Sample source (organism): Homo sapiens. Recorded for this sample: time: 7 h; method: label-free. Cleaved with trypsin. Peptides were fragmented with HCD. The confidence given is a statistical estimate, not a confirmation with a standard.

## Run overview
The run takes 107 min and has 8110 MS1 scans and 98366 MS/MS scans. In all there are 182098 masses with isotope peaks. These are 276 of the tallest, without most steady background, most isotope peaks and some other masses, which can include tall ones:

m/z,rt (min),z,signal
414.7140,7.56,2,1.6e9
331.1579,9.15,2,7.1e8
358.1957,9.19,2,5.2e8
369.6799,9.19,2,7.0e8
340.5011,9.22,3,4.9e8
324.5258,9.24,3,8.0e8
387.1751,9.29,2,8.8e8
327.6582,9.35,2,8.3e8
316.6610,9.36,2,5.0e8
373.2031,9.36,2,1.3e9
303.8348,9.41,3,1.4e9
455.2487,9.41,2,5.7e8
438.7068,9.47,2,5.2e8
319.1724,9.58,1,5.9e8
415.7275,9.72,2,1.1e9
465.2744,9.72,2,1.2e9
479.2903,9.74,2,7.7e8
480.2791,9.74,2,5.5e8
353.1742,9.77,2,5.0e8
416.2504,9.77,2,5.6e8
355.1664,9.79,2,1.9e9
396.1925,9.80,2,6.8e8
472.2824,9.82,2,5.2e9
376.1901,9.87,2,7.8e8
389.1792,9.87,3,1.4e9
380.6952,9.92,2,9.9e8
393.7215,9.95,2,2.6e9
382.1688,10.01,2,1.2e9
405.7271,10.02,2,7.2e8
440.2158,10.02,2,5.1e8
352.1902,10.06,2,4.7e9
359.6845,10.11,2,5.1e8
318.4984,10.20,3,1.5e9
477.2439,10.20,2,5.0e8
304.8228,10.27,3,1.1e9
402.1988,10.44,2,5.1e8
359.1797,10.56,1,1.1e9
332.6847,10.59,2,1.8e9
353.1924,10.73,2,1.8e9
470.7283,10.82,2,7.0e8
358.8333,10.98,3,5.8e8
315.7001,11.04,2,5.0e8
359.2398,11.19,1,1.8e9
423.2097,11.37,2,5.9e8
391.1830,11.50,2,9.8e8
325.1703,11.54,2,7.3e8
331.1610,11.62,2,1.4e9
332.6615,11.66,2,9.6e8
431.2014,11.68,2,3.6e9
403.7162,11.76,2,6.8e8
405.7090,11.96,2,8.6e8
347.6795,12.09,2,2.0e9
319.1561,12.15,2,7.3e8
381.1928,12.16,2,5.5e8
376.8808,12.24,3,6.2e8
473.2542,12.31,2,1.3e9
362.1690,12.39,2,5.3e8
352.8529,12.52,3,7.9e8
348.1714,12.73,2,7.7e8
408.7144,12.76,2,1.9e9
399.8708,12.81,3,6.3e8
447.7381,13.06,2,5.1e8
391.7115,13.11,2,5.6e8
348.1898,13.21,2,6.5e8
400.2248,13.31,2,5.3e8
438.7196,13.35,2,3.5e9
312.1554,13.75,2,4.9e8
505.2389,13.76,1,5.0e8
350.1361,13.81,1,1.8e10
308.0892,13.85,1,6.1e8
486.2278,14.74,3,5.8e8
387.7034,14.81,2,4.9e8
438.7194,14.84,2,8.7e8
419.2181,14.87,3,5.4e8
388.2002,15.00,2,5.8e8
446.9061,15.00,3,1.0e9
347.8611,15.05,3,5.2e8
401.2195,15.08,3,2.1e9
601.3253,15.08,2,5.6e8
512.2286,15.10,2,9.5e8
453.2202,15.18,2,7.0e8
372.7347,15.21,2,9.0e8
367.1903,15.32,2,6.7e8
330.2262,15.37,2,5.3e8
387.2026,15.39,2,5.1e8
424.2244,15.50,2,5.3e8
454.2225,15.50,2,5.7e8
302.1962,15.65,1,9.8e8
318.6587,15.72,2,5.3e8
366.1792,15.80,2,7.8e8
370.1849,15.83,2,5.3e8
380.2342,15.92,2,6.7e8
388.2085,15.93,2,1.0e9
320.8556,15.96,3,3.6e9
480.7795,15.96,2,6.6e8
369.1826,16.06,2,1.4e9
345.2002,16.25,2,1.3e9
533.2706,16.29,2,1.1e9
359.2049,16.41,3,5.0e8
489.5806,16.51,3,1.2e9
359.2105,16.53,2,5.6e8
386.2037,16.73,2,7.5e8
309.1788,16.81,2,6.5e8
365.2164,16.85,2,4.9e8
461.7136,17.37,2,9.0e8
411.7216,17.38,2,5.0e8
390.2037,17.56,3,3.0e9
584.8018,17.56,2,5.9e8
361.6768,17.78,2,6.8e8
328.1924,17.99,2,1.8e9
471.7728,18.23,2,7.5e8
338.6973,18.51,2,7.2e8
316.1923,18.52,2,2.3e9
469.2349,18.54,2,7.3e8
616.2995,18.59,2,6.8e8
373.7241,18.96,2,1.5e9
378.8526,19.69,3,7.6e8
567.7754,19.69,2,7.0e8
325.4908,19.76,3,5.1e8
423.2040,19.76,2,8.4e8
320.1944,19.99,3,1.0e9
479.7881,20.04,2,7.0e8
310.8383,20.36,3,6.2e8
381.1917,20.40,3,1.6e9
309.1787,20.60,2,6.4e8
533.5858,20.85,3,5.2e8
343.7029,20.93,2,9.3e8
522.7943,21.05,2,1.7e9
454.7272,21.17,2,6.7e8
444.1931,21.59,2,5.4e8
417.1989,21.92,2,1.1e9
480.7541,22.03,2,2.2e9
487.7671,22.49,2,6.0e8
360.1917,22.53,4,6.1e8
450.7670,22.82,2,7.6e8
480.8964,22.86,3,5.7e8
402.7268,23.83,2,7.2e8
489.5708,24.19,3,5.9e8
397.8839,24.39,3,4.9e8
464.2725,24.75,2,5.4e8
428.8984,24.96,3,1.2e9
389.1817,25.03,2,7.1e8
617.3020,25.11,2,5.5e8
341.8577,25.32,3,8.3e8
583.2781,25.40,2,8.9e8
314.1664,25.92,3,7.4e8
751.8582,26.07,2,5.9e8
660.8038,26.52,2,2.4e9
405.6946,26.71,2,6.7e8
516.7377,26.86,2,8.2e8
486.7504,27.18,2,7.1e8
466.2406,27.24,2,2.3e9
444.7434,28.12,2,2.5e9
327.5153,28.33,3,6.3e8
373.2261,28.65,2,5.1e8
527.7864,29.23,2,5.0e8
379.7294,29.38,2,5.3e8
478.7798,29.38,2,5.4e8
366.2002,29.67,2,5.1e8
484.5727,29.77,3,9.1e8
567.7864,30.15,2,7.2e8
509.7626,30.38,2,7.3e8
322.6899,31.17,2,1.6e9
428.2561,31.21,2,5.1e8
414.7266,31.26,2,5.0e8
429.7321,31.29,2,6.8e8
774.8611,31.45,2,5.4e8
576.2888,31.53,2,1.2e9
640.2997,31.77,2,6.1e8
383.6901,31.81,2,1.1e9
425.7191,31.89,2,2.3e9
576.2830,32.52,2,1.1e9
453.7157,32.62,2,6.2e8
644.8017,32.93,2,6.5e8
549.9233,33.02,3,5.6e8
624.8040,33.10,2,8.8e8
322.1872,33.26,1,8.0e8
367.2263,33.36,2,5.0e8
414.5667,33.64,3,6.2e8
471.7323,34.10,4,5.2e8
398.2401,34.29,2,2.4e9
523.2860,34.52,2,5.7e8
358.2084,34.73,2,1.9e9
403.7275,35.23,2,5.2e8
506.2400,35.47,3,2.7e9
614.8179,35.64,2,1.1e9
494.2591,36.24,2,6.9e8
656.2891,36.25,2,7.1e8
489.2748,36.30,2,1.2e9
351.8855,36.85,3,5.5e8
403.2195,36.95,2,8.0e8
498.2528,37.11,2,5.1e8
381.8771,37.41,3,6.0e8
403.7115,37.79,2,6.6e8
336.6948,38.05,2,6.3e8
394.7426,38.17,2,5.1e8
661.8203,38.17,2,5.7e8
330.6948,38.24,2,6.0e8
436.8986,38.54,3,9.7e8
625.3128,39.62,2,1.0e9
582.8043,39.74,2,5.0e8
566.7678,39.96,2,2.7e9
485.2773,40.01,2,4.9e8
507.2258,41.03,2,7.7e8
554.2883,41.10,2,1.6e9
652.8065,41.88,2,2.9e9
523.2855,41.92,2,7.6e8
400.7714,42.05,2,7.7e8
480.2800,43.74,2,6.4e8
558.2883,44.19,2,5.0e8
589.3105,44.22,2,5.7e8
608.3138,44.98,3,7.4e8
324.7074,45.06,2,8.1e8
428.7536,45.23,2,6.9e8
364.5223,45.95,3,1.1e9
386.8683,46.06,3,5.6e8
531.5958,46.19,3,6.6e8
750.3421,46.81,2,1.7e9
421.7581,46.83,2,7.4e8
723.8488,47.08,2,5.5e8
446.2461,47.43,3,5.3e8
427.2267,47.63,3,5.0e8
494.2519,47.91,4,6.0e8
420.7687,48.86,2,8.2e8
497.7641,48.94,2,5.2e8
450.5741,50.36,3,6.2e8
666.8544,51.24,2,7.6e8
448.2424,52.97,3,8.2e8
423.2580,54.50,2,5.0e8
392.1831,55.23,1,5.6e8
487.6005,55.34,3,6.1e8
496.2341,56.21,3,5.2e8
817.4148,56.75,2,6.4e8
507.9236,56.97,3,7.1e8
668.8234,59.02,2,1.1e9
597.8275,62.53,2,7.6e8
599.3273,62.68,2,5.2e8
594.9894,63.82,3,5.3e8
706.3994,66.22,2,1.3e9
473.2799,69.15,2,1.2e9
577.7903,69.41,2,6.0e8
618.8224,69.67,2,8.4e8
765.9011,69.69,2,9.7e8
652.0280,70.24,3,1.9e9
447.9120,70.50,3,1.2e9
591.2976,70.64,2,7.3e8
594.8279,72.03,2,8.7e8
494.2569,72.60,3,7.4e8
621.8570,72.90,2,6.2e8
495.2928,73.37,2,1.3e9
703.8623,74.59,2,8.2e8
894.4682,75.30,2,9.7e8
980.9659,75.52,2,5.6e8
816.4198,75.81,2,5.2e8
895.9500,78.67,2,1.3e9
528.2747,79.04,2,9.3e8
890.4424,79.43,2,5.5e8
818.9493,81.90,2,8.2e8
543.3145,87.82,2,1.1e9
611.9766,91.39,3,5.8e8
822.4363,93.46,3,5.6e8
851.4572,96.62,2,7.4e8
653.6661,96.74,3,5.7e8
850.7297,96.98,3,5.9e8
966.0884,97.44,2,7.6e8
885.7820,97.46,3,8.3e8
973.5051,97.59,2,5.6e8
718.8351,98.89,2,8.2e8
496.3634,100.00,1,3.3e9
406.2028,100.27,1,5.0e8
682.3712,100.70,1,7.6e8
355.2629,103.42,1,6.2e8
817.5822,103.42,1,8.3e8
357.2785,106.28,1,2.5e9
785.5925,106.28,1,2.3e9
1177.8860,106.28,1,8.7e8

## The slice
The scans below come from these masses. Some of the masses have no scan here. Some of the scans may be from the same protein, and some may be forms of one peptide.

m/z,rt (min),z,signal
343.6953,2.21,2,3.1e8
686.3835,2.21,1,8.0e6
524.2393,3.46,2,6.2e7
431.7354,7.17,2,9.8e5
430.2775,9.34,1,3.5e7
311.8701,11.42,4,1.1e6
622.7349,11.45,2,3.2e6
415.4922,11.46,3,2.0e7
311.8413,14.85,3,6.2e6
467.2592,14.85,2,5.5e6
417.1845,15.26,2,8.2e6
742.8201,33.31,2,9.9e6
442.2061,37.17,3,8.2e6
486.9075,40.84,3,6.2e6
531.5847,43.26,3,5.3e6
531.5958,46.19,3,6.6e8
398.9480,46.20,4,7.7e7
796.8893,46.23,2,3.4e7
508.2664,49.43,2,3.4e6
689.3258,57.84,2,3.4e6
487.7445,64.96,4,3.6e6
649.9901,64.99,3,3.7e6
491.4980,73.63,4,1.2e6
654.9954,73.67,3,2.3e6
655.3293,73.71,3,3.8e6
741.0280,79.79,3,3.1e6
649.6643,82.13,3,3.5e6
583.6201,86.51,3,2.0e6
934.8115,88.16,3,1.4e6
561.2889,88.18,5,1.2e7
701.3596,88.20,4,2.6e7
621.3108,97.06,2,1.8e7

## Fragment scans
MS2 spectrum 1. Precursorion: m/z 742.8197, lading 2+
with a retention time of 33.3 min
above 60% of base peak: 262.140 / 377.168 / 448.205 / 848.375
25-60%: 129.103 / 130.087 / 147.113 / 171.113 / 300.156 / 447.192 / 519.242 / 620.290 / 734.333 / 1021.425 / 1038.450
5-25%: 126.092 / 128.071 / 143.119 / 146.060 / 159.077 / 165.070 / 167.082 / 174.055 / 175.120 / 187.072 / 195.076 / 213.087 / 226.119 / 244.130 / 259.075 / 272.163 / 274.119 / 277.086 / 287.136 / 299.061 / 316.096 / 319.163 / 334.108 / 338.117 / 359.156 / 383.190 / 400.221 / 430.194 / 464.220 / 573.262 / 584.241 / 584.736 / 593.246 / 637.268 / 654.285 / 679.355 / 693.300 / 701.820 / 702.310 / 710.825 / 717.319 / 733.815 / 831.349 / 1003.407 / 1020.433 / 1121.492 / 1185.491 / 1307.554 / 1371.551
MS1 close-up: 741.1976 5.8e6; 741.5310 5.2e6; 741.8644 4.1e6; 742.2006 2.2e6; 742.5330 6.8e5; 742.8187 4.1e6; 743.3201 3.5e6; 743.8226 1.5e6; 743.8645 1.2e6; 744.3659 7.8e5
Interpreted peaks: 147.113 (y1), 262.140 (y2), 377.168 (y3), 448.205 (y4), 519.242 (y5), 620.290 (y6), 734.333 (y7), 848.375 (y8), 1038.450 (y9), 1185.491 (y10), 593.246 (y10^2), 1371.551 (y12), 171.113 (b2), 300.156 (b3), 447.192 (b4), 637.268 (b5), 129.103 (y1-H2O), 130.087 (y1-NH3), 244.130 (y2-H2O), 359.156 (y3-H2O), 430.194 (y4-H2O), 831.349 (y8-NH3), 1020.433 (y9-H2O), 1021.425 (y9-NH3), 1121.492 (y10-CH4SO), 584.241 (y10-H2O^2), 584.736 (y10-NH3^2), 1307.554 (y12-CH4SO), 143.119 (a2), 272.163 (a3), 710.825 (prec-CH4SO^2), 733.815 (prec-H2O^2), 159.077 (int(GE-CO)), 187.072 (int(GE)), 259.075 (int(EM(ox)-H2O)), 277.086 (int(EM(ox))), 287.136 (int(NTA)), 316.096 (int(GEM(ox)-H2O)), 334.108 (int(GEM(ox))), 338.117 (int(M(ox)W(kyn)))
Candidate sequences:
  LGEM(ox)W(kyn)NNTAADDK, 90%

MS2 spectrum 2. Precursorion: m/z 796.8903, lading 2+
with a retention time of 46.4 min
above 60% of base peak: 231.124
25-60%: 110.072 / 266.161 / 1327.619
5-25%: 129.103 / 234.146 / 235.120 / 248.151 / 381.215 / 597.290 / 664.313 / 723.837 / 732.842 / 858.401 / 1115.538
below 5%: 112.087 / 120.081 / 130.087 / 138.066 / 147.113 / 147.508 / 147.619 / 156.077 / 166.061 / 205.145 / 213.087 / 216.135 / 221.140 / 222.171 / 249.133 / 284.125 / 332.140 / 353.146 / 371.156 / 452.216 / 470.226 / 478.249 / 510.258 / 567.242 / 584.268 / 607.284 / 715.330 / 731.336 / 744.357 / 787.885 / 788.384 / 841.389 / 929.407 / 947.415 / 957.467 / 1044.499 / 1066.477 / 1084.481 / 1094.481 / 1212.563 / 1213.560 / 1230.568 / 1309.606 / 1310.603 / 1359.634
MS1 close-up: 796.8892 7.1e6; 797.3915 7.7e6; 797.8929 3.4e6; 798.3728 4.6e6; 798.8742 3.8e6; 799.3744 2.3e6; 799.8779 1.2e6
Interpreted peaks: 147.113 (y1), 234.146 (y2), 381.215 (y3), 510.258 (y4), 597.290 (y5), 744.357 (y6), 858.401 (y7), 957.467 (y8), 1044.499 (y9), 1115.538 (y10), 1230.568 (y11), 1327.619 (y12), 664.313 (y12^2), 732.842 (y13^2), 266.161 (b2), 1212.563 (b11), 1359.634 (b12), 723.837 (b13^2), 129.103 (y1-H2O), 130.087 (y1-NH3), 216.135 (y2-H2O), 1309.606 (y12-H2O), 1310.603 (y12-NH3), 248.151 (b2-H2O), 249.133 (b2-NH3), 715.330 (b13-NH3^2), 787.885 (prec-H2O^2), 788.384 (prec-NH3^2), 213.087 (int(PD)), 235.120 (int(HP)), 284.125 (int(PDA)), 371.156 (int(PDAS)), 470.226 (int(PDASV)), 584.268 (int(PDASVN)), 110.072 (Imm-H), 120.081 (Imm-F), 1213.560 (b11 iso1)
Candidate sequences:
  KHPDASVNFSEFSK, 99%

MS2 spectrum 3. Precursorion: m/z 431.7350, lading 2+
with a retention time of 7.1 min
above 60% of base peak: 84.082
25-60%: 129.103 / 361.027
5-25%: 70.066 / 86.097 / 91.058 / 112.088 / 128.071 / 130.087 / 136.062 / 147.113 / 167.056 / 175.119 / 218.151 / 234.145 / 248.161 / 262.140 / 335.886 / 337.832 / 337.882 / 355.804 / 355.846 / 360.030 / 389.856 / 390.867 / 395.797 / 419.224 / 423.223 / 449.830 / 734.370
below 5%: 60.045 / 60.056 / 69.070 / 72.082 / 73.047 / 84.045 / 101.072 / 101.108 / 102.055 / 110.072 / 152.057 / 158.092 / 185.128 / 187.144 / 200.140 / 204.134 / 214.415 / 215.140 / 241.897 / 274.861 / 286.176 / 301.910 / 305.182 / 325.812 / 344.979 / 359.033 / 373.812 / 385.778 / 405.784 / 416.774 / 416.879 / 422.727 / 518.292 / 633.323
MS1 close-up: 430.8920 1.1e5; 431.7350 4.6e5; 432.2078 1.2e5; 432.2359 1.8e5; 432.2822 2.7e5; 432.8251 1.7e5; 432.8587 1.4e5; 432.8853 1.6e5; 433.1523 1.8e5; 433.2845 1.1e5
Interpreted peaks: 147.113 (y1), 234.145 (y2), 305.182 (y3), 419.224 (y4), 518.292 (y5), 633.323 (y6), 734.370 (y7), 129.103 (y1-H2O), 130.087 (y1-NH3), 101.108 (a1), 422.727 (prec-H2O^2), 423.223 (prec-NH3^2), 60.045 (Imm-S), 72.082 (Imm-V), 84.082 (Imm-K-NH3)
Candidate sequences:
  KTDVNASK, 99%

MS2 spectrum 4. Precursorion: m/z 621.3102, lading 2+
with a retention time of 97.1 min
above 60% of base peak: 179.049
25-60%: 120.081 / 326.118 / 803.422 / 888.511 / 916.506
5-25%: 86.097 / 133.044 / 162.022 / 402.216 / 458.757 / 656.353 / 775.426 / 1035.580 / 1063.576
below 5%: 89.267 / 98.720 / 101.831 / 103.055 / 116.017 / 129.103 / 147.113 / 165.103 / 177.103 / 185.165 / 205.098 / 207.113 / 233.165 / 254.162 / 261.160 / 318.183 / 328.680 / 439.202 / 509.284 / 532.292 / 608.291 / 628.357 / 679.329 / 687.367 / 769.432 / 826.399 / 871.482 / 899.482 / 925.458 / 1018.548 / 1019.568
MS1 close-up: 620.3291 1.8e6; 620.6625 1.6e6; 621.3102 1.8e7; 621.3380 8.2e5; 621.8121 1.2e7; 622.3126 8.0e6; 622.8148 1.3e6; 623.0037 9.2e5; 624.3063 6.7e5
Interpreted peaks: 179.049 (y1), 326.118 (y2), 439.202 (y3), 254.162 (b2), 509.284 (b5), 656.353 (b6), 328.680 (b6^2), 803.422 (b7), 402.216 (b7^2), 916.506 (b8), 458.757 (b8^2), 1063.576 (b9), 532.292 (b9^2), 899.482 (b8-NH3), 628.357 (a6), 775.426 (a7), 888.511 (a8), 1035.580 (a9), 233.165 (int(FL-CO)), 261.160 (int(FL)), 86.097 (Imm-L/I), 120.081 (Imm-F), 133.044 (Imm-C(cam))
Candidate sequences:
  RPPSAFFLFC(cam), 99%

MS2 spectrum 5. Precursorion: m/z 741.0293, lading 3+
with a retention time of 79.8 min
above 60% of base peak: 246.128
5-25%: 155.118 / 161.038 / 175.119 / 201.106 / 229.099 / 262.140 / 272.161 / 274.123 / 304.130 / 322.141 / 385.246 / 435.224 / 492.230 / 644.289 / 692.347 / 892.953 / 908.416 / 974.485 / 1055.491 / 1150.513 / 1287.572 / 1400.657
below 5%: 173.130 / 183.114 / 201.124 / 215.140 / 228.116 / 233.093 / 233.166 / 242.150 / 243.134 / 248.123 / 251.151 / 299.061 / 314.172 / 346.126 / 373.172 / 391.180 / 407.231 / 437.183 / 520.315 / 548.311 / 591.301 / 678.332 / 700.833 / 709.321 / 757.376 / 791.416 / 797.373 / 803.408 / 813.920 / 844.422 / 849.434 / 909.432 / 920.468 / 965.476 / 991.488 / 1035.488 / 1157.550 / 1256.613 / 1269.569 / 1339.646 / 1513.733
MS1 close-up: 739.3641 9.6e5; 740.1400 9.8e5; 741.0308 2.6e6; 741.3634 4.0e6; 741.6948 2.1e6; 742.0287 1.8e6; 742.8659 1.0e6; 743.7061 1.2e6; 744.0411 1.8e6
Interpreted peaks: 262.140 (y2), 391.180 (y3), 492.230 (y4), 591.301 (y5), 692.347 (y6), 791.416 (y7), 920.468 (y8), 1035.488 (y9), 1150.513 (y10), 1287.572 (y11), 644.289 (y11^2), 1400.657 (y12), 700.833 (y12^2), 1513.733 (y13), 757.376 (y13^2), 813.920 (y14^2), 849.434 (y15^2), 892.953 (y16^2), 974.485 (y17^2), 274.123 (b2), 437.183 (b3), 373.172 (y3-H2O), 1269.569 (y11-H2O), 965.476 (y17-H2O^2), 803.408 (b7-H2O), 246.128 (a2), 173.130 (int(VT-CO)), 183.114 (int(VT-H2O)), 201.124 (int(VT)), 251.151 (int(LH)), 272.161 (int(SAL)), 304.130 (int(YSA-H2O)), 322.141 (int(YSA)), 346.126 (int(TED)), 385.246 (int(SALI)), 435.224 (int(IYSA))
Candidate sequences:
  C(cam)IYSALILHDDEVTVTEDK, 99%

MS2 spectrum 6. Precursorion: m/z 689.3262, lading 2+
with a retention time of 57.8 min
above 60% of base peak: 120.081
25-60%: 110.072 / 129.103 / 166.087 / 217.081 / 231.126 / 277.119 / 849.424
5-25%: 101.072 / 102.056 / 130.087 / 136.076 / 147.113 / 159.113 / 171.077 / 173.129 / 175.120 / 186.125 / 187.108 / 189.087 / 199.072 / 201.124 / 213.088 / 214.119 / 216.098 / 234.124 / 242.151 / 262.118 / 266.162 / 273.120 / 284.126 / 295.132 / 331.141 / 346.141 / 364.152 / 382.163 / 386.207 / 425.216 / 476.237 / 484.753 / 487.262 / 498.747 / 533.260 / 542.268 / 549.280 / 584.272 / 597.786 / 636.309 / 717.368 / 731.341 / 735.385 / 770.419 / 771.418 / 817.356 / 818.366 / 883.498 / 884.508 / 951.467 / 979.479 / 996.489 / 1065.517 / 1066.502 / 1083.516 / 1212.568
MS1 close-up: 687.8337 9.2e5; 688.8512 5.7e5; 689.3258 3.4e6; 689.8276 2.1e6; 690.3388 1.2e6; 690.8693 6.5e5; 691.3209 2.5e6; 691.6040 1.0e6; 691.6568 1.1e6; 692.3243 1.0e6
Compared with scan 2, the neutral mass is about 215.13 Da lighter. The peaks in common include scan 2's b2 and b11. Shifted by that mass: scan 2's y3 to 166.087 (y1 here), y4 to 295.132 (y2 here), y5 to 382.163 (y3 here).
Interpreted peaks: 166.087 (y1), 295.132 (y2), 382.163 (y3), 266.162 (b2), 549.280 (b5), 636.309 (b6), 735.385 (b7), 849.424 (b8), 425.216 (b8^2), 996.489 (b9), 498.747 (b9^2), 1083.516 (b10), 542.268 (b10^2), 1212.568 (b11), 277.119 (y2-H2O), 364.152 (y3-H2O), 717.368 (b7-H2O), 979.479 (b9-NH3), 1065.517 (b10-H2O), 1066.502 (b10-NH3), 533.260 (b10-H2O^2), 597.786 (b11-H2O^2), 159.113 (int(SV-CO)), 186.125 (int(VN-CO)), 187.108 (int(SV)), 189.087 (int(SE-CO)), 199.072 (int(SE-H2O)), 213.088 (int(PD)), 214.119 (int(VN)), 217.081 (int(SE)), 234.124 (int(NF-CO)), 262.118 (int(NF)), 284.126 (int(PDA)), 584.272 (int(PDASVN)), 102.056 (Imm-E), 110.072 (Imm-H), 120.081 (Imm-F)
Candidate sequences:
  KHPDASVNFSEF, 99%

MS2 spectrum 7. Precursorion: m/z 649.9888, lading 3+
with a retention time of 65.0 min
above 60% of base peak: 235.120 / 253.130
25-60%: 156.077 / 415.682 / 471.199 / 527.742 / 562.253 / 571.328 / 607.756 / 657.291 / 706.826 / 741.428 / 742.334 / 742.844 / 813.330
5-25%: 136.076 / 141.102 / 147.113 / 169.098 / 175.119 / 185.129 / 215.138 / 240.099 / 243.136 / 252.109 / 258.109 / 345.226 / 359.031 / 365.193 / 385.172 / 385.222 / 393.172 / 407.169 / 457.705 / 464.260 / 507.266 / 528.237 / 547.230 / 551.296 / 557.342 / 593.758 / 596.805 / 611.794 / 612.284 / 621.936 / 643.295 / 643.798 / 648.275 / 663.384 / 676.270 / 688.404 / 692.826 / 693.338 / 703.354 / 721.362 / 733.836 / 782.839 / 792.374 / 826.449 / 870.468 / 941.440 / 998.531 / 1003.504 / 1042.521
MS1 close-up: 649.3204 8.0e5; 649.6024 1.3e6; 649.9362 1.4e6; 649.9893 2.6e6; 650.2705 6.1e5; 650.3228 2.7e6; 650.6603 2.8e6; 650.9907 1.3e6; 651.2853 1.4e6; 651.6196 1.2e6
Interpreted peaks: 156.077 (y1), 253.130 (y2), 547.230 (b4), 676.270 (b5), 813.330 (b6), 407.169 (b6^2), 471.199 (b7^2), 527.742 (b8^2), 607.756 (b9^2), 657.291 (b10^2), 706.826 (b11^2), 235.120 (y2-H2O), 733.836 (b12-NH3^2), 648.275 (a5)
Candidate sequences:
  RTC(cam)EEHQLC(cam)VVAVLPH, 99%

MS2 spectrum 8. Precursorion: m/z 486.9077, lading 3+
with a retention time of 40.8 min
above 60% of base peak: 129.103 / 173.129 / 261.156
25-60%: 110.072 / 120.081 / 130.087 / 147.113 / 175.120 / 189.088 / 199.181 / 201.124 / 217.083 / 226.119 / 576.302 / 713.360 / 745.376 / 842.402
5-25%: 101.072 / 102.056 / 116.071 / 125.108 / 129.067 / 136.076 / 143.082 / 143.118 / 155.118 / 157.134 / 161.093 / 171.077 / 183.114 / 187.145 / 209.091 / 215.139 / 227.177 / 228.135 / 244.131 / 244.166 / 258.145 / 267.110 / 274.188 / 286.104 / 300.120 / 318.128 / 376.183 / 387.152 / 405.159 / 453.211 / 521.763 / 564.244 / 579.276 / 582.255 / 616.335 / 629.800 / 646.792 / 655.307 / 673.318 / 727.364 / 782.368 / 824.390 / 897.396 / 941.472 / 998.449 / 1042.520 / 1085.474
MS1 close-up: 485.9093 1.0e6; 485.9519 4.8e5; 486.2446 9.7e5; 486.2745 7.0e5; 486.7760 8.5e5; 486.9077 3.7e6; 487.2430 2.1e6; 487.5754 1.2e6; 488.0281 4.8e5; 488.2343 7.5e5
Interpreted peaks: 147.113 (y1), 261.156 (y2), 376.183 (y3), 576.302 (y5), 713.360 (y6), 842.402 (y7), 941.472 (y8), 1042.520 (y9), 521.763 (y9^2), 579.276 (y10^2), 629.800 (y11^2), 673.318 (y12^2), 201.124 (b2), 129.103 (y1-H2O), 130.087 (y1-NH3), 244.131 (y2-NH3), 824.390 (y7-H2O), 183.114 (b2-H2O), 173.129 (a2), 161.093 (int(ST-CO)), 171.077 (int(ST-H2O)), 189.088 (int(ST)), 217.083 (int(TD)), 267.110 (int(EH)), 300.120 (int(TDT-H2O)), 318.128 (int(TDT)), 453.211 (int(VEHS)), 102.056 (Imm-E), 110.072 (Imm-H)
Candidate sequences:
  LSTDTVEHSLDNK, 99%

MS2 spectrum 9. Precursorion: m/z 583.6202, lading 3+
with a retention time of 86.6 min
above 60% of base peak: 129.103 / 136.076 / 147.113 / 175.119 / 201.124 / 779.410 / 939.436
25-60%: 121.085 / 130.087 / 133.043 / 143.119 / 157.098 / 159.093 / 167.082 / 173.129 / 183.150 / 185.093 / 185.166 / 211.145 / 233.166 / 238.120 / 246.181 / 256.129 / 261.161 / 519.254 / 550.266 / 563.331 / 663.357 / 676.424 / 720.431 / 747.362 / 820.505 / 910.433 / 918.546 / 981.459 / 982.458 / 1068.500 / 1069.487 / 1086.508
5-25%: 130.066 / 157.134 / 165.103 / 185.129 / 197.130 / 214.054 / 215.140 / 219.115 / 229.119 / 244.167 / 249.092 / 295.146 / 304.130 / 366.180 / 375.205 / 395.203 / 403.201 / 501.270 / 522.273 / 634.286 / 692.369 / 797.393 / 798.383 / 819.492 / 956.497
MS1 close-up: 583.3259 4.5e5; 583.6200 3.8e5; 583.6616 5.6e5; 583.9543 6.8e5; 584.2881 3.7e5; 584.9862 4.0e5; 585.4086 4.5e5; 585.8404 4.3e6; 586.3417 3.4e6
Interpreted peaks: 147.113 (y1), 244.167 (y2), 563.331 (y4), 692.369 (y5), 779.410 (y6), 939.436 (y7), 1086.508 (y8), 747.362 (y11^2), 185.093 (b2), 256.129 (b3), 403.201 (b4), 550.266 (b5), 663.357 (b6), 129.103 (y1-H2O), 130.087 (y1-NH3), 1068.500 (y8-H2O), 1069.487 (y8-NH3), 167.082 (b2-H2O), 238.120 (b3-H2O), 157.098 (a2), 375.205 (a4), 522.273 (a5), 219.115 (int(AF)), 233.166 (int(FL-CO)), 261.161 (int(FL)), 295.146 (int(FF)), 366.180 (int(AFF)), 133.043 (Imm-C(cam)), 136.076 (Imm-Y)
Candidate sequences:
  PSAFFLFC(cam)SEYRPK, 99%

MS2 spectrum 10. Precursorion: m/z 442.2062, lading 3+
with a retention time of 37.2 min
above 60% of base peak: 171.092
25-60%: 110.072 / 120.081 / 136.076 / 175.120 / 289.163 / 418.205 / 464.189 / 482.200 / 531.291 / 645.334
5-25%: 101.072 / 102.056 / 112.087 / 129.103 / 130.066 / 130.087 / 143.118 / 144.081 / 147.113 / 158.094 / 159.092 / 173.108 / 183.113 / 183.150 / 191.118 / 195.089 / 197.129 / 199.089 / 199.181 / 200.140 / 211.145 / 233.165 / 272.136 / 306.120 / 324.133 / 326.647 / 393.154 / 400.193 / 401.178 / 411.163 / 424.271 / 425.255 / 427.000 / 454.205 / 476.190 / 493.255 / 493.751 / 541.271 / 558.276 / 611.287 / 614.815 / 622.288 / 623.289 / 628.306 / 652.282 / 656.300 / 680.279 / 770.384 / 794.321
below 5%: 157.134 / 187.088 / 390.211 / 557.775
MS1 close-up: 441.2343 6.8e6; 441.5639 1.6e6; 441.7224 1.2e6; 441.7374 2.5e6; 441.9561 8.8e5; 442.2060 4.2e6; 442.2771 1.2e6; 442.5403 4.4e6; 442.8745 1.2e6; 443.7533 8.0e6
Interpreted peaks: 175.120 (y1), 289.163 (y2), 418.205 (y3), 531.291 (y4), 645.334 (y5), 195.089 (b2), 324.133 (b3), 411.163 (b4), 680.279 (b6), 794.321 (b7), 454.205 (b8^2), 158.094 (y1-NH3), 272.136 (y2-NH3), 400.193 (y3-H2O), 401.178 (y3-NH3), 628.306 (y5-NH3), 306.120 (b3-H2O), 393.154 (b4-H2O), 476.190 (b5-H2O), 652.282 (a6), 102.056 (Imm-E), 110.072 (Imm-H), 112.087 (Imm-R-NH3), 159.092 (Imm-W)
Candidate sequences:
  HGEST(-h2o)WNLENR, 80%
  HGES(-h2o)TWNLENR, 10%

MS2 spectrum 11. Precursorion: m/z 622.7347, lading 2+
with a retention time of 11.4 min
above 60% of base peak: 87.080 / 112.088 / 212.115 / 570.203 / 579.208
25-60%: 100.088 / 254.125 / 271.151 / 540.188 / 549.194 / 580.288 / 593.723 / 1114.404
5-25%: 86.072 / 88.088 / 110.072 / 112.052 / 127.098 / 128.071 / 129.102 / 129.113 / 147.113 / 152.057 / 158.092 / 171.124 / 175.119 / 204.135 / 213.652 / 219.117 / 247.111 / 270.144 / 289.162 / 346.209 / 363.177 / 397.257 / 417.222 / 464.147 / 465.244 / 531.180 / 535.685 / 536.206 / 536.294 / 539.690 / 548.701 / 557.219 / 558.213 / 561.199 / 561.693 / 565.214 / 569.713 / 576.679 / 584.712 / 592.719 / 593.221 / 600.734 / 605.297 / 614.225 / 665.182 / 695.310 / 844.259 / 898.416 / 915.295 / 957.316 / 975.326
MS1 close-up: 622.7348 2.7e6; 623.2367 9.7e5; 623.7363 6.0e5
Interpreted peaks: 175.119 (y1), 289.162 (y3), 417.222 (y4), 580.288 (y5), 695.310 (y6), 271.151 (b2), 665.182 (b5), 535.685 (b9^2), 158.092 (y1-NH3), 254.125 (b2-NH3), 614.225 (prec-NH3^2), 112.088 (Imm-R-NH3), 129.113 (Imm-R)
Candidate sequences:
  NRPEDYQGGR with an iron(III) ion in place of three protons (+52.911 Da) (unlocalised), 90%

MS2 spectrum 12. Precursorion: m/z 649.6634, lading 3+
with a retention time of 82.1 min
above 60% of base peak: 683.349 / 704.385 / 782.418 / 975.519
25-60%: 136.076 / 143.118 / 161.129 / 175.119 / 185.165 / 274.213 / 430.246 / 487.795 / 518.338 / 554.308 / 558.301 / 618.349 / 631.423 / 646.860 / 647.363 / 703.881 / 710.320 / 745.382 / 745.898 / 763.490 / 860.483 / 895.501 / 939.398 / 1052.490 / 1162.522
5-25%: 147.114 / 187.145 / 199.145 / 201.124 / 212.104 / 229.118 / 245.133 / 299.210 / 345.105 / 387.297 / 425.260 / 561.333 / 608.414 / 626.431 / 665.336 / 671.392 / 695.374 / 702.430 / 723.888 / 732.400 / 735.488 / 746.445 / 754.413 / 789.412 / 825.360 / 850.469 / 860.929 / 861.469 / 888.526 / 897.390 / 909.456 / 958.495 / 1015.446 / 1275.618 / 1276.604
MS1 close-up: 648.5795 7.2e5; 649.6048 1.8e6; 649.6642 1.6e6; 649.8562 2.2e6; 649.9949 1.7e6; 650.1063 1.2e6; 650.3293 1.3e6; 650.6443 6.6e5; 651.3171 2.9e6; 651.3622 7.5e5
Interpreted peaks: 175.119 (y1), 425.260 (y3), 554.308 (y4), 683.349 (y5), 782.418 (y6), 895.501 (y7), 825.360 (b7), 939.398 (b8), 1052.490 (b9), 665.336 (y5-H2O)
Candidate sequences:
  MNVDHEVNLLVEEIHR, 99%

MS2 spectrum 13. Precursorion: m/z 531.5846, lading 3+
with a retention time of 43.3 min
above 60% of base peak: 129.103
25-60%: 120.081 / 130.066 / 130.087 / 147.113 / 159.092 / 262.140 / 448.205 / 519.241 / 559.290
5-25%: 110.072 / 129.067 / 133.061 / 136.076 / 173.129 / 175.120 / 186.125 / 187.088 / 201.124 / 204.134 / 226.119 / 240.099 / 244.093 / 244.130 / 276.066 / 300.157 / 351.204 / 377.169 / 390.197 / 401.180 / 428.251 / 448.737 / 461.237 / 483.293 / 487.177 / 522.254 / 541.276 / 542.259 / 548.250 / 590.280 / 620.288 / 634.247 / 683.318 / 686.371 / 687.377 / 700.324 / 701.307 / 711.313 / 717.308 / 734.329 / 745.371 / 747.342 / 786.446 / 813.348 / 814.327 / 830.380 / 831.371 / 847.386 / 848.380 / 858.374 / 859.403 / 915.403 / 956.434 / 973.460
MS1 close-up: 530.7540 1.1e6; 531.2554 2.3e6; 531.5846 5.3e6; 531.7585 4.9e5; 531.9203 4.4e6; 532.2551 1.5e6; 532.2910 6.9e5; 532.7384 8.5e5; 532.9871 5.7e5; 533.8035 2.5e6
Compared with scan 1, this peptide measures about 108.11 Da heavier. The peaks in common include that scan's y1, y2, y3, y4, y5, y6, y7 and y8. Moved by the same mass: scan 1's b5 to 745.371 (b6 here).
Interpreted peaks: 147.113 (y1), 262.140 (y2), 377.169 (y3), 448.205 (y4), 519.241 (y5), 620.288 (y6), 734.329 (y7), 848.380 (y8), 428.251 (b4), 559.290 (b5), 745.371 (b6), 859.403 (b7), 973.460 (b8), 129.103 (y1-H2O), 130.087 (y1-NH3), 244.130 (y2-H2O), 717.308 (y7-NH3), 830.380 (y8-H2O), 541.276 (b5-H2O), 542.259 (b5-NH3), 956.434 (b8-NH3), 300.157 (int(LGE)), 159.092 (Imm-W)
Candidate sequences:
  KLGEMWNNTAADDK, 99%
Apparently also in the isolation window: ERDFYFGK [z=2] - 204.134 (y2), 351.204 (y3), 401.180 (b3), 548.250 (b4), 711.313 (b5), 858.374 (b6), 915.403 (b7)

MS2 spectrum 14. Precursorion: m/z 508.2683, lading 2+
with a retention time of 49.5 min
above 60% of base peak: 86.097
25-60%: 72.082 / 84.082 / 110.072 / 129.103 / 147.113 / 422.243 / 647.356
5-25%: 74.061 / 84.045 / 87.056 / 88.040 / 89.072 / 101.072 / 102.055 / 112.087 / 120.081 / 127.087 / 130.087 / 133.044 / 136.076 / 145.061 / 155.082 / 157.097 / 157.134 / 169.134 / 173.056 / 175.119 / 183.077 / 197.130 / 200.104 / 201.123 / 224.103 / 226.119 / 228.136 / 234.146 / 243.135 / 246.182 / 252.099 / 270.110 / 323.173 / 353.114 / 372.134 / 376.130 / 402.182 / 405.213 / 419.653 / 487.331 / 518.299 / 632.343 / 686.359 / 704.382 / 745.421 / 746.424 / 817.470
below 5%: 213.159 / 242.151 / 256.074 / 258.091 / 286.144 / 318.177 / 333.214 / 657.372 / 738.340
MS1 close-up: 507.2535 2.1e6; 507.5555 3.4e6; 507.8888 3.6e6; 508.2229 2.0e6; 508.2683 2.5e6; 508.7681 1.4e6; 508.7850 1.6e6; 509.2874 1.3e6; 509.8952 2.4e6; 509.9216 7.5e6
Interpreted peaks: 147.113 (y1), 246.182 (y2), 647.356 (y5), 746.424 (y6), 422.243 (y7^2), 173.056 (b2), 270.110 (b3), 129.103 (y1-H2O), 130.087 (y1-NH3), 252.099 (b3-H2O), 88.040 (a1), 145.061 (a2), 402.182 (int(C(cam)LQ)), 72.082 (Imm-V), 84.045 (Imm-Q-NH3), 84.082 (Imm-K-NH3), 86.097 (Imm-L/I), 101.072 (Imm-Q), 133.044 (Imm-C(cam))
Candidate sequences:
  DGPVC(cam)LQVK, 99%

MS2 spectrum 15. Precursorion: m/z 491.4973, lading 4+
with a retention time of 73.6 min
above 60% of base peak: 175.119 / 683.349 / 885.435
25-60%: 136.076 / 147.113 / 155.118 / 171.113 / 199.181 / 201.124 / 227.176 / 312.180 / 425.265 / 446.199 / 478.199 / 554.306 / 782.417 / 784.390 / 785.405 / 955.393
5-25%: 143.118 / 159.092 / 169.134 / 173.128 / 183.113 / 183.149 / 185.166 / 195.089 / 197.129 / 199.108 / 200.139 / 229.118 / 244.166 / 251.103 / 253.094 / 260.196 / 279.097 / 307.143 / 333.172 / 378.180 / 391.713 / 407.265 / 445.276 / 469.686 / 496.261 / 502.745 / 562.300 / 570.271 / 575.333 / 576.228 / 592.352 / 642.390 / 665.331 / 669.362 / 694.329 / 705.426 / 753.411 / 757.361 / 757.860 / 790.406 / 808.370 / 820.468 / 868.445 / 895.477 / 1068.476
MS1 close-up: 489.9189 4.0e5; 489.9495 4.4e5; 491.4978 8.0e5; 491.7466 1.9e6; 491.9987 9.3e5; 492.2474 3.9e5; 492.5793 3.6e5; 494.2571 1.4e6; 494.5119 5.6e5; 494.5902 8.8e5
Against scan 12, this peptide measures about 15.99 Da heavier. Recurring here: scan 12's y1, y3, y4, y5 and y6. Shifted by that mass: that scan's b8 to 955.393, b9 to 1068.476.
Interpreted peaks: 175.119 (y1), 312.180 (y2), 425.265 (y3), 554.306 (y4), 683.349 (y5), 782.417 (y6), 391.713 (y6^2), 955.393 (b8), 478.199 (b8^2), 1068.476 (b9), 665.331 (y5-H2O), 333.172 (y5-H2O^2), 469.686 (b8-NH3^2)
Candidate sequences:
  M(ox)NVDHEVNLLVEEIHR, 99%

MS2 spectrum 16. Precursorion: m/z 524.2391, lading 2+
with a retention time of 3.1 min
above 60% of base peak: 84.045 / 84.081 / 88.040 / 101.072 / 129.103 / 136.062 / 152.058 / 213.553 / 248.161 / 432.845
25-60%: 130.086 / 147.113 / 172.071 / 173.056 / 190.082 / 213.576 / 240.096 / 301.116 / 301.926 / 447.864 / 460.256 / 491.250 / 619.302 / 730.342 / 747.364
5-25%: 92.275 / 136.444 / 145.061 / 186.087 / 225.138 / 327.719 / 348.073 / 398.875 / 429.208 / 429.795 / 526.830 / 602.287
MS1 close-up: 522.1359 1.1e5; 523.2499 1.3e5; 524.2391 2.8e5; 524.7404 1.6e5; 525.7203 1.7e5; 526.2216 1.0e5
Interpreted peaks: 147.113 (y1), 248.161 (y2), 491.250 (y4), 619.302 (y5), 747.364 (y6), 173.056 (b2), 301.116 (b3), 129.103 (y1-H2O), 130.086 (y1-NH3), 602.287 (y5-NH3), 730.342 (y6-NH3), 429.208 (y7-H2O^2), 88.040 (a1), 145.061 (a2), 84.045 (Imm-E-H2O), 84.081 (Imm-K-NH3), 101.072 (Imm-Q)
Candidate sequences:
  DGQQQNETK, 99%

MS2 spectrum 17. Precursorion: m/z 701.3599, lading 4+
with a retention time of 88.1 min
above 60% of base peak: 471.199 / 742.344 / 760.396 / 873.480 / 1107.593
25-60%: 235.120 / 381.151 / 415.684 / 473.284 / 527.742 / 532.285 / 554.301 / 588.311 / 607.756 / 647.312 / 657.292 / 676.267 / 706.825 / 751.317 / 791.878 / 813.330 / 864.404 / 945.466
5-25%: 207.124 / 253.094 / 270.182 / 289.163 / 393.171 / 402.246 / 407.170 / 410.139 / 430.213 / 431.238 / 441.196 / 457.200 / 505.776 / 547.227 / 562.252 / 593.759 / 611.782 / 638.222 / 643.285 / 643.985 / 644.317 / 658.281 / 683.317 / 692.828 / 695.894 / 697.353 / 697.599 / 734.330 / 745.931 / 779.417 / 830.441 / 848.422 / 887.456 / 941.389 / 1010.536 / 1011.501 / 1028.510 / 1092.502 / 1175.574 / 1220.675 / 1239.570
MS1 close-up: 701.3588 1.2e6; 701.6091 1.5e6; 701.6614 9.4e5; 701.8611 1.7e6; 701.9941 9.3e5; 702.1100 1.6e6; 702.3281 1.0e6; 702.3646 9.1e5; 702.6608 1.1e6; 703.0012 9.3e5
Against scan 7, this peptide measures about 854.47 Da heavier. Recurring here: that scan's b5, b6, b6^2, b7^2, b8^2, b9^2, b10^2 and b11^2. Moved by the same mass: scan 7's y1 to 1010.536 (y10 here), y2 to 1107.593 (y11 here).
Interpreted peaks: 431.238 (y5), 532.285 (y6), 647.312 (y7), 760.396 (y8), 873.480 (y9), 1010.536 (y10), 505.776 (y10^2), 1107.593 (y11), 554.301 (y11^2), 1220.675 (y12), 695.894 (y14^2), 547.227 (b4), 676.267 (b5), 813.330 (b6), 407.170 (b6^2), 941.389 (b7), 471.199 (b7^2), 527.742 (b8^2), 607.756 (b9^2), 657.292 (b10^2), 706.825 (b11^2), 742.344 (b12^2), 791.878 (b13^2), 848.422 (b14^2), 643.985 (b16^3), 207.124 (int(PH-CO)), 235.120 (int(PH)), 270.182 (int(VVA)), 430.213 (int(C(cam)VVA)), 644.317 (b16^3 iso1)
Candidate sequences:
  RTC(cam)EEHQLC(cam)VVAVLPHILDTGAAGR, 99%
Apparently also in the isolation window: DHQPC(cam)IIFM(ox)DEIDAIGGR [z=3] - 253.094 (b2), 289.163 (y3), 381.151 (b3), 402.246 (y4), 473.284 (y5), 588.311 (y6), 751.317 (b6), 830.441 (y8), 864.404 (b7), 945.466 (y9), 1092.502 (y10), 1239.570 (y11)

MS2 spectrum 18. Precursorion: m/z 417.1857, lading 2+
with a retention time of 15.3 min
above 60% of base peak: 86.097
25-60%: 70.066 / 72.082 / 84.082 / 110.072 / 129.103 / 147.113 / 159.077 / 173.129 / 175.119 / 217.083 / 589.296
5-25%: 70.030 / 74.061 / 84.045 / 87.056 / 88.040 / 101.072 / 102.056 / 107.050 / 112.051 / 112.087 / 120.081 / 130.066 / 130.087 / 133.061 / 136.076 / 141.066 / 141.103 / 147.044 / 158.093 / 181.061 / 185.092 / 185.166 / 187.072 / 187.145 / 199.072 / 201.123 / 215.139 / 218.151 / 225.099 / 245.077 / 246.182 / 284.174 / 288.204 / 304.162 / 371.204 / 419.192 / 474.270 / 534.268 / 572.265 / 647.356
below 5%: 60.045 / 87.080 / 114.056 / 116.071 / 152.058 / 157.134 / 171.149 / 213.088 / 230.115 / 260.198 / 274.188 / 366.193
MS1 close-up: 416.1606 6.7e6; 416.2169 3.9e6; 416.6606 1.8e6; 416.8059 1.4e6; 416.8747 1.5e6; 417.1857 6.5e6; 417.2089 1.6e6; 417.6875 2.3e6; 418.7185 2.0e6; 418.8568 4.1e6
Interpreted peaks: 175.119 (y1), 304.162 (y2), 419.192 (y3), 114.056 (b1), 185.092 (b2), 158.093 (y1-NH3), 74.061 (Imm-T), 84.045 (Imm-E-H2O), 88.040 (Imm-D), 102.056 (Imm-E), 112.087 (Imm-R-NH3)
Candidate sequences:
  (ac)-AATEDER, 90%

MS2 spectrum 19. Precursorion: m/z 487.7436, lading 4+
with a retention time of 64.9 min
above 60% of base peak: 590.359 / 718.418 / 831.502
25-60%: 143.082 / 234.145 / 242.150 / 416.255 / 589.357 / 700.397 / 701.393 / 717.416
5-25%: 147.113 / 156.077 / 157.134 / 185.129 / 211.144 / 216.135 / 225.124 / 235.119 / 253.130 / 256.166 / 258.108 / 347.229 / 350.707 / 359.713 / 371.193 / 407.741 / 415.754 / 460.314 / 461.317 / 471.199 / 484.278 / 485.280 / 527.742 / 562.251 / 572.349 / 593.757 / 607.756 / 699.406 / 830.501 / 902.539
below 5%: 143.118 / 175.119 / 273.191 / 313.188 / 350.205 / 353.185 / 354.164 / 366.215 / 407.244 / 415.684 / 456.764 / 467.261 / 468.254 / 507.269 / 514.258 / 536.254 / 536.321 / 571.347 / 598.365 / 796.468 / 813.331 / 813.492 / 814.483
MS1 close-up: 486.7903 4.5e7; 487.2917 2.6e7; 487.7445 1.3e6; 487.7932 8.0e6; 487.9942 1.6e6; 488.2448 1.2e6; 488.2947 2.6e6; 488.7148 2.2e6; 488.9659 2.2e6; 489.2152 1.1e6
Same neutral mass as scan 7, at another charge and at about the same time. Recurring here: that scan's b6, b7^2, b8^2, b9^2, y1 and y2.
Interpreted peaks: 156.077 (y1), 253.130 (y2), 366.215 (y3), 536.321 (y5), 813.331 (b6), 471.199 (b7^2), 527.742 (b8^2), 607.756 (b9^2), 235.119 (y2-H2O)
Candidate sequences:
  RTC(cam)EEHQLC(cam)VVAVLPH, 90%

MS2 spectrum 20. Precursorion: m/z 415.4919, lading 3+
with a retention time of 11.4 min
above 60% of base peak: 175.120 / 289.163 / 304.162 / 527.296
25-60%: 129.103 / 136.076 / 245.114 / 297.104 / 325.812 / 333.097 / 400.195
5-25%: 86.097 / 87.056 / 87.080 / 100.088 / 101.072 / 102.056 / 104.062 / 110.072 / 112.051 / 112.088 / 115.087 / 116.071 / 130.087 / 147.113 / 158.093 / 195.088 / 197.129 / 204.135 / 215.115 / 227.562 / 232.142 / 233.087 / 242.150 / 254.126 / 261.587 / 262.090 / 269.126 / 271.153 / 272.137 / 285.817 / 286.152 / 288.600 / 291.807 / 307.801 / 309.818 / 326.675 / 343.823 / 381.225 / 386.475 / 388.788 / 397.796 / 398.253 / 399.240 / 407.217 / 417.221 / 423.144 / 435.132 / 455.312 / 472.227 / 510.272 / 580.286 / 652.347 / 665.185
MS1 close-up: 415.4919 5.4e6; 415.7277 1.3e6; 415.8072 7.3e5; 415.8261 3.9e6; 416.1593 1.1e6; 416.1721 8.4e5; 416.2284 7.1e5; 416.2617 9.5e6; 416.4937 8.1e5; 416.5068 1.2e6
The same neutral mass as scan 11, at another charge and at about the same time. Recurring here: scan 11's b2, b5, y1, y3, y4 and y5.
Interpreted peaks: 175.120 (y1), 232.142 (y2), 289.163 (y3), 417.221 (y4), 580.286 (y5), 271.153 (b2), 665.185 (b5), 333.097 (b5^2), 158.093 (y1-NH3), 215.115 (y2-NH3), 272.137 (y3-NH3), 400.195 (y4-NH3), 254.126 (b2-NH3), 87.056 (a1), 101.072 (Imm-Q), 112.088 (Imm-R-NH3), 136.076 (Imm-Y)
Candidate sequences:
  NRPEDYQGGR and an iron(III) ion in place of three protons (+52.911 Da), position not fixed by the fragments, 90%

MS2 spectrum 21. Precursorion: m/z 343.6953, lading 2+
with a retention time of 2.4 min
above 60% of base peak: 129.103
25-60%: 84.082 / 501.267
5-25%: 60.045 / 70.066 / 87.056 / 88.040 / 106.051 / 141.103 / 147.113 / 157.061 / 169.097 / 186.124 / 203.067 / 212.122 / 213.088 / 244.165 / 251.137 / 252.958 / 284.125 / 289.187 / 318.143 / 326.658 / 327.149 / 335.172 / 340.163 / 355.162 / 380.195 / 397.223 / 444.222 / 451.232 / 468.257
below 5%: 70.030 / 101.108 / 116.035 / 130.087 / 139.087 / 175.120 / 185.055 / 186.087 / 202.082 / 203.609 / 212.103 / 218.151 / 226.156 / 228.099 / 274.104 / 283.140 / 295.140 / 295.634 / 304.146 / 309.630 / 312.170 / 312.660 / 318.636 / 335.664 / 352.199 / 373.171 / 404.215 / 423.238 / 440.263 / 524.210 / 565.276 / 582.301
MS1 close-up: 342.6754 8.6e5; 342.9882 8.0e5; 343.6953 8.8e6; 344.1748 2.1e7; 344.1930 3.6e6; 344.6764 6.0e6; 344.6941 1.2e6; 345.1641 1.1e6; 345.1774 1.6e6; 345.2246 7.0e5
Interpreted peaks: 147.113 (y1), 218.151 (y2), 289.187 (y3), 404.215 (y4), 501.267 (y5), 251.137 (y5^2), 186.124 (b2), 129.103 (y1-H2O), 130.087 (y1-NH3), 169.097 (b2-NH3), 380.195 (b4-H2O), 451.232 (b5-H2O), 284.125 (int(PDA)), 355.162 (int(PDAA)), 70.066 (Imm-P), 84.082 (Imm-K-NH3), 88.040 (Imm-D), 101.108 (Imm-K)
Candidate sequences:
  GKPDAAK, 98%

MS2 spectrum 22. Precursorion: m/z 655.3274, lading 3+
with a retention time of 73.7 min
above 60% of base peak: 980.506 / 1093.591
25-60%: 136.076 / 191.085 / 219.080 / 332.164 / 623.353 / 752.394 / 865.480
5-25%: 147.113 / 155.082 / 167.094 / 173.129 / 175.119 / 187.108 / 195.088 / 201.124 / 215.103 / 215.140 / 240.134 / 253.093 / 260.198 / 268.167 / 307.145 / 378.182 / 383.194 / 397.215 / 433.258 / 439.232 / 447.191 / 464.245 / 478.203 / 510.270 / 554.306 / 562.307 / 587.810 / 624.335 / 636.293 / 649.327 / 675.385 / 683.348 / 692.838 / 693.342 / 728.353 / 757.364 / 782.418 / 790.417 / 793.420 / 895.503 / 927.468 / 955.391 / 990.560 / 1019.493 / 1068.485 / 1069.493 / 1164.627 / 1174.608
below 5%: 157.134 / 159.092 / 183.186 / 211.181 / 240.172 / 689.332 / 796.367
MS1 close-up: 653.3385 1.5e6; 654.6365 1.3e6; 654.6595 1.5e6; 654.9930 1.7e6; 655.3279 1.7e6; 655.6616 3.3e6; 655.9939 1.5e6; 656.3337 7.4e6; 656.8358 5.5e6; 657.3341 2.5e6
Interpreted peaks: 175.119 (y1), 554.306 (y4), 683.348 (y5), 782.418 (y6), 895.503 (y7), 955.391 (b8), 478.203 (b8^2), 1068.485 (b9), 649.327 (prec-NH3^3), 1069.493 (b9 iso1)
Candidate sequences:
  M(ox)NVDHEVNLLVEEIHR as its M+1 isotope, 70%
  MNVDH(ox)EVNLLVEEIHR as its M+1 isotope, 5%
  none of these, 25%

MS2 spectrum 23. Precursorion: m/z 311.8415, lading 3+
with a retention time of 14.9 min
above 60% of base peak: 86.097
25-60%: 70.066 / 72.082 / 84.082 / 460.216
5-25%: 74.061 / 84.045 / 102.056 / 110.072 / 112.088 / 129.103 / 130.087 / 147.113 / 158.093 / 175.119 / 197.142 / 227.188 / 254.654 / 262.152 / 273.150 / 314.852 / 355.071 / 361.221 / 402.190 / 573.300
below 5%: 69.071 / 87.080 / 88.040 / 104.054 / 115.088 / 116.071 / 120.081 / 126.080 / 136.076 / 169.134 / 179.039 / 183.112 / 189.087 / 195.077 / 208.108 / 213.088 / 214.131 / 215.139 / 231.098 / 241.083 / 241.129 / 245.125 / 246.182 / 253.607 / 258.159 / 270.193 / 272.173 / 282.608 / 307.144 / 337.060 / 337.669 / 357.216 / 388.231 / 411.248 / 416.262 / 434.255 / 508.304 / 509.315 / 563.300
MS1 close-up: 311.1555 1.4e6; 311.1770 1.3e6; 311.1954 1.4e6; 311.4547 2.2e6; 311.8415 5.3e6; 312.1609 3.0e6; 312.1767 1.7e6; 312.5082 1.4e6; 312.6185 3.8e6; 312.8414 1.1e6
Interpreted peaks: 175.119 (y1), 262.152 (y2), 361.221 (y3), 258.159 (b2), 460.216 (b4), 573.300 (b5), 158.093 (y1-NH3), 245.125 (y2-NH3), 241.129 (b2-NH3), 74.061 (a1), 72.082 (Imm-V), 86.097 (Imm-L/I), 88.040 (Imm-D), 112.088 (Imm-R-NH3)
Candidate sequences:
  TRSDIVSR, 99%

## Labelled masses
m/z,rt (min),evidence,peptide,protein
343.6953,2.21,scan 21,GKPDAAK,HMGB1
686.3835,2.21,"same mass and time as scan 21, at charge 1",GKPDAAK,HMGB1
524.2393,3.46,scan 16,DGQQQNETK,MAP7D3
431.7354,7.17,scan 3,KTDVNASK,MAP7D3
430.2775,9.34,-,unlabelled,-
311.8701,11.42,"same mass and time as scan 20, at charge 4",NRPEDYQGGR with an iron(III) ion in place of three protons (+52.911 Da); the site is not settled,PDIA6
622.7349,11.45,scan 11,"NRPEDYQGGR and an iron(III) ion in place of three protons (+52.911 Da), position not fixed by the fragments",PDIA6
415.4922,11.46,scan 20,"NRPEDYQGGR, carrying an iron(III) ion in place of three protons (+52.911 Da) at an undetermined site",PDIA6
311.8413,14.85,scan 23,TRSDIVSR,PDIA6
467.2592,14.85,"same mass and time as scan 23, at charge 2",TRSDIVSR,PDIA6
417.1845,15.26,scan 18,(ac)-AATEDER,PGGT1B
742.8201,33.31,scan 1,LGEM(ox)W(kyn)NNTAADDK,HMGB1 (or a close relative)
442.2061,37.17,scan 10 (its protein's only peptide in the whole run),HGEST(-h2o)WNLENR (site uncertain),PGAM4 (rests on one peptide)
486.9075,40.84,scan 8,LSTDTVEHSLDNK,CASP2
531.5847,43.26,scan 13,KLGEMWNNTAADDK,HMGB1 (or a close relative)
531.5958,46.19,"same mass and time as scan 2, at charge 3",KHPDASVNFSEFSK,HMGB1
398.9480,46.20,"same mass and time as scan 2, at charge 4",KHPDASVNFSEFSK,HMGB1
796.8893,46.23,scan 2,KHPDASVNFSEFSK,HMGB1
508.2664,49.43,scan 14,DGPVC(cam)LQVK,CASP2
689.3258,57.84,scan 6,KHPDASVNFSEF,HMGB1
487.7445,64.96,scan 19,RTC(cam)EEHQLC(cam)VVAVLPH,PDIA6
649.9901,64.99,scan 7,RTC(cam)EEHQLC(cam)VVAVLPH,PDIA6
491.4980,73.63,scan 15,M(ox)NVDHEVNLLVEEIHR,ABRACL
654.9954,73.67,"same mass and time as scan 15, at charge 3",M(ox)NVDHEVNLLVEEIHR,ABRACL
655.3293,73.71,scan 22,M(ox)NVDHEVNLLVEEIHR as its M+1 isotope (uncertain),"ABRACL, if the peptide is right"
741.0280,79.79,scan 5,C(cam)IYSALILHDDEVTVTEDK,RPLP1
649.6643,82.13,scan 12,MNVDHEVNLLVEEIHR,ABRACL
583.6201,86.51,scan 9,PSAFFLFC(cam)SEYRPK,HMGB1
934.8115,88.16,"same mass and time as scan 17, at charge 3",RTC(cam)EEHQLC(cam)VVAVLPHILDTGAAGR,PDIA6
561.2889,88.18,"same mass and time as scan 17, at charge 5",RTC(cam)EEHQLC(cam)VVAVLPHILDTGAAGR,PDIA6
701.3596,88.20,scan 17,RTC(cam)EEHQLC(cam)VVAVLPHILDTGAAGR,PDIA6
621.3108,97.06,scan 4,RPPSAFFLFC(cam),HMGB1 (or a close relative)

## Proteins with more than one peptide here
- Scans 1, 2, 4, 6, 9, 13 and 21: 7 peptides of High mobility group protein B1 (HMGB1, P09429). These scans cover residues 30-43, 97-112, 128-141 and 166-172 of its 215 residues. 3 of the peptides could also come from a close relative.
- Scans 3 and 16: 2 peptides of MAP7 domain-containing protein 3 (MAP7D3, Q8IWC1). These scans cover residues 654-662 and 724-731 of its 876 residues.
- Scans 7, 11, 17, 19, 20 and 23: 4 peptides of Protein disulfide-isomerase A6 (PDIA6, Q15084). These scans cover residues 109-118, 257-264 and 289-313 of its 440 residues.
- Scans 8 and 14: 2 peptides of Caspase-2 (CASP2, P42575). These scans cover residues 156-177 of its 452 residues.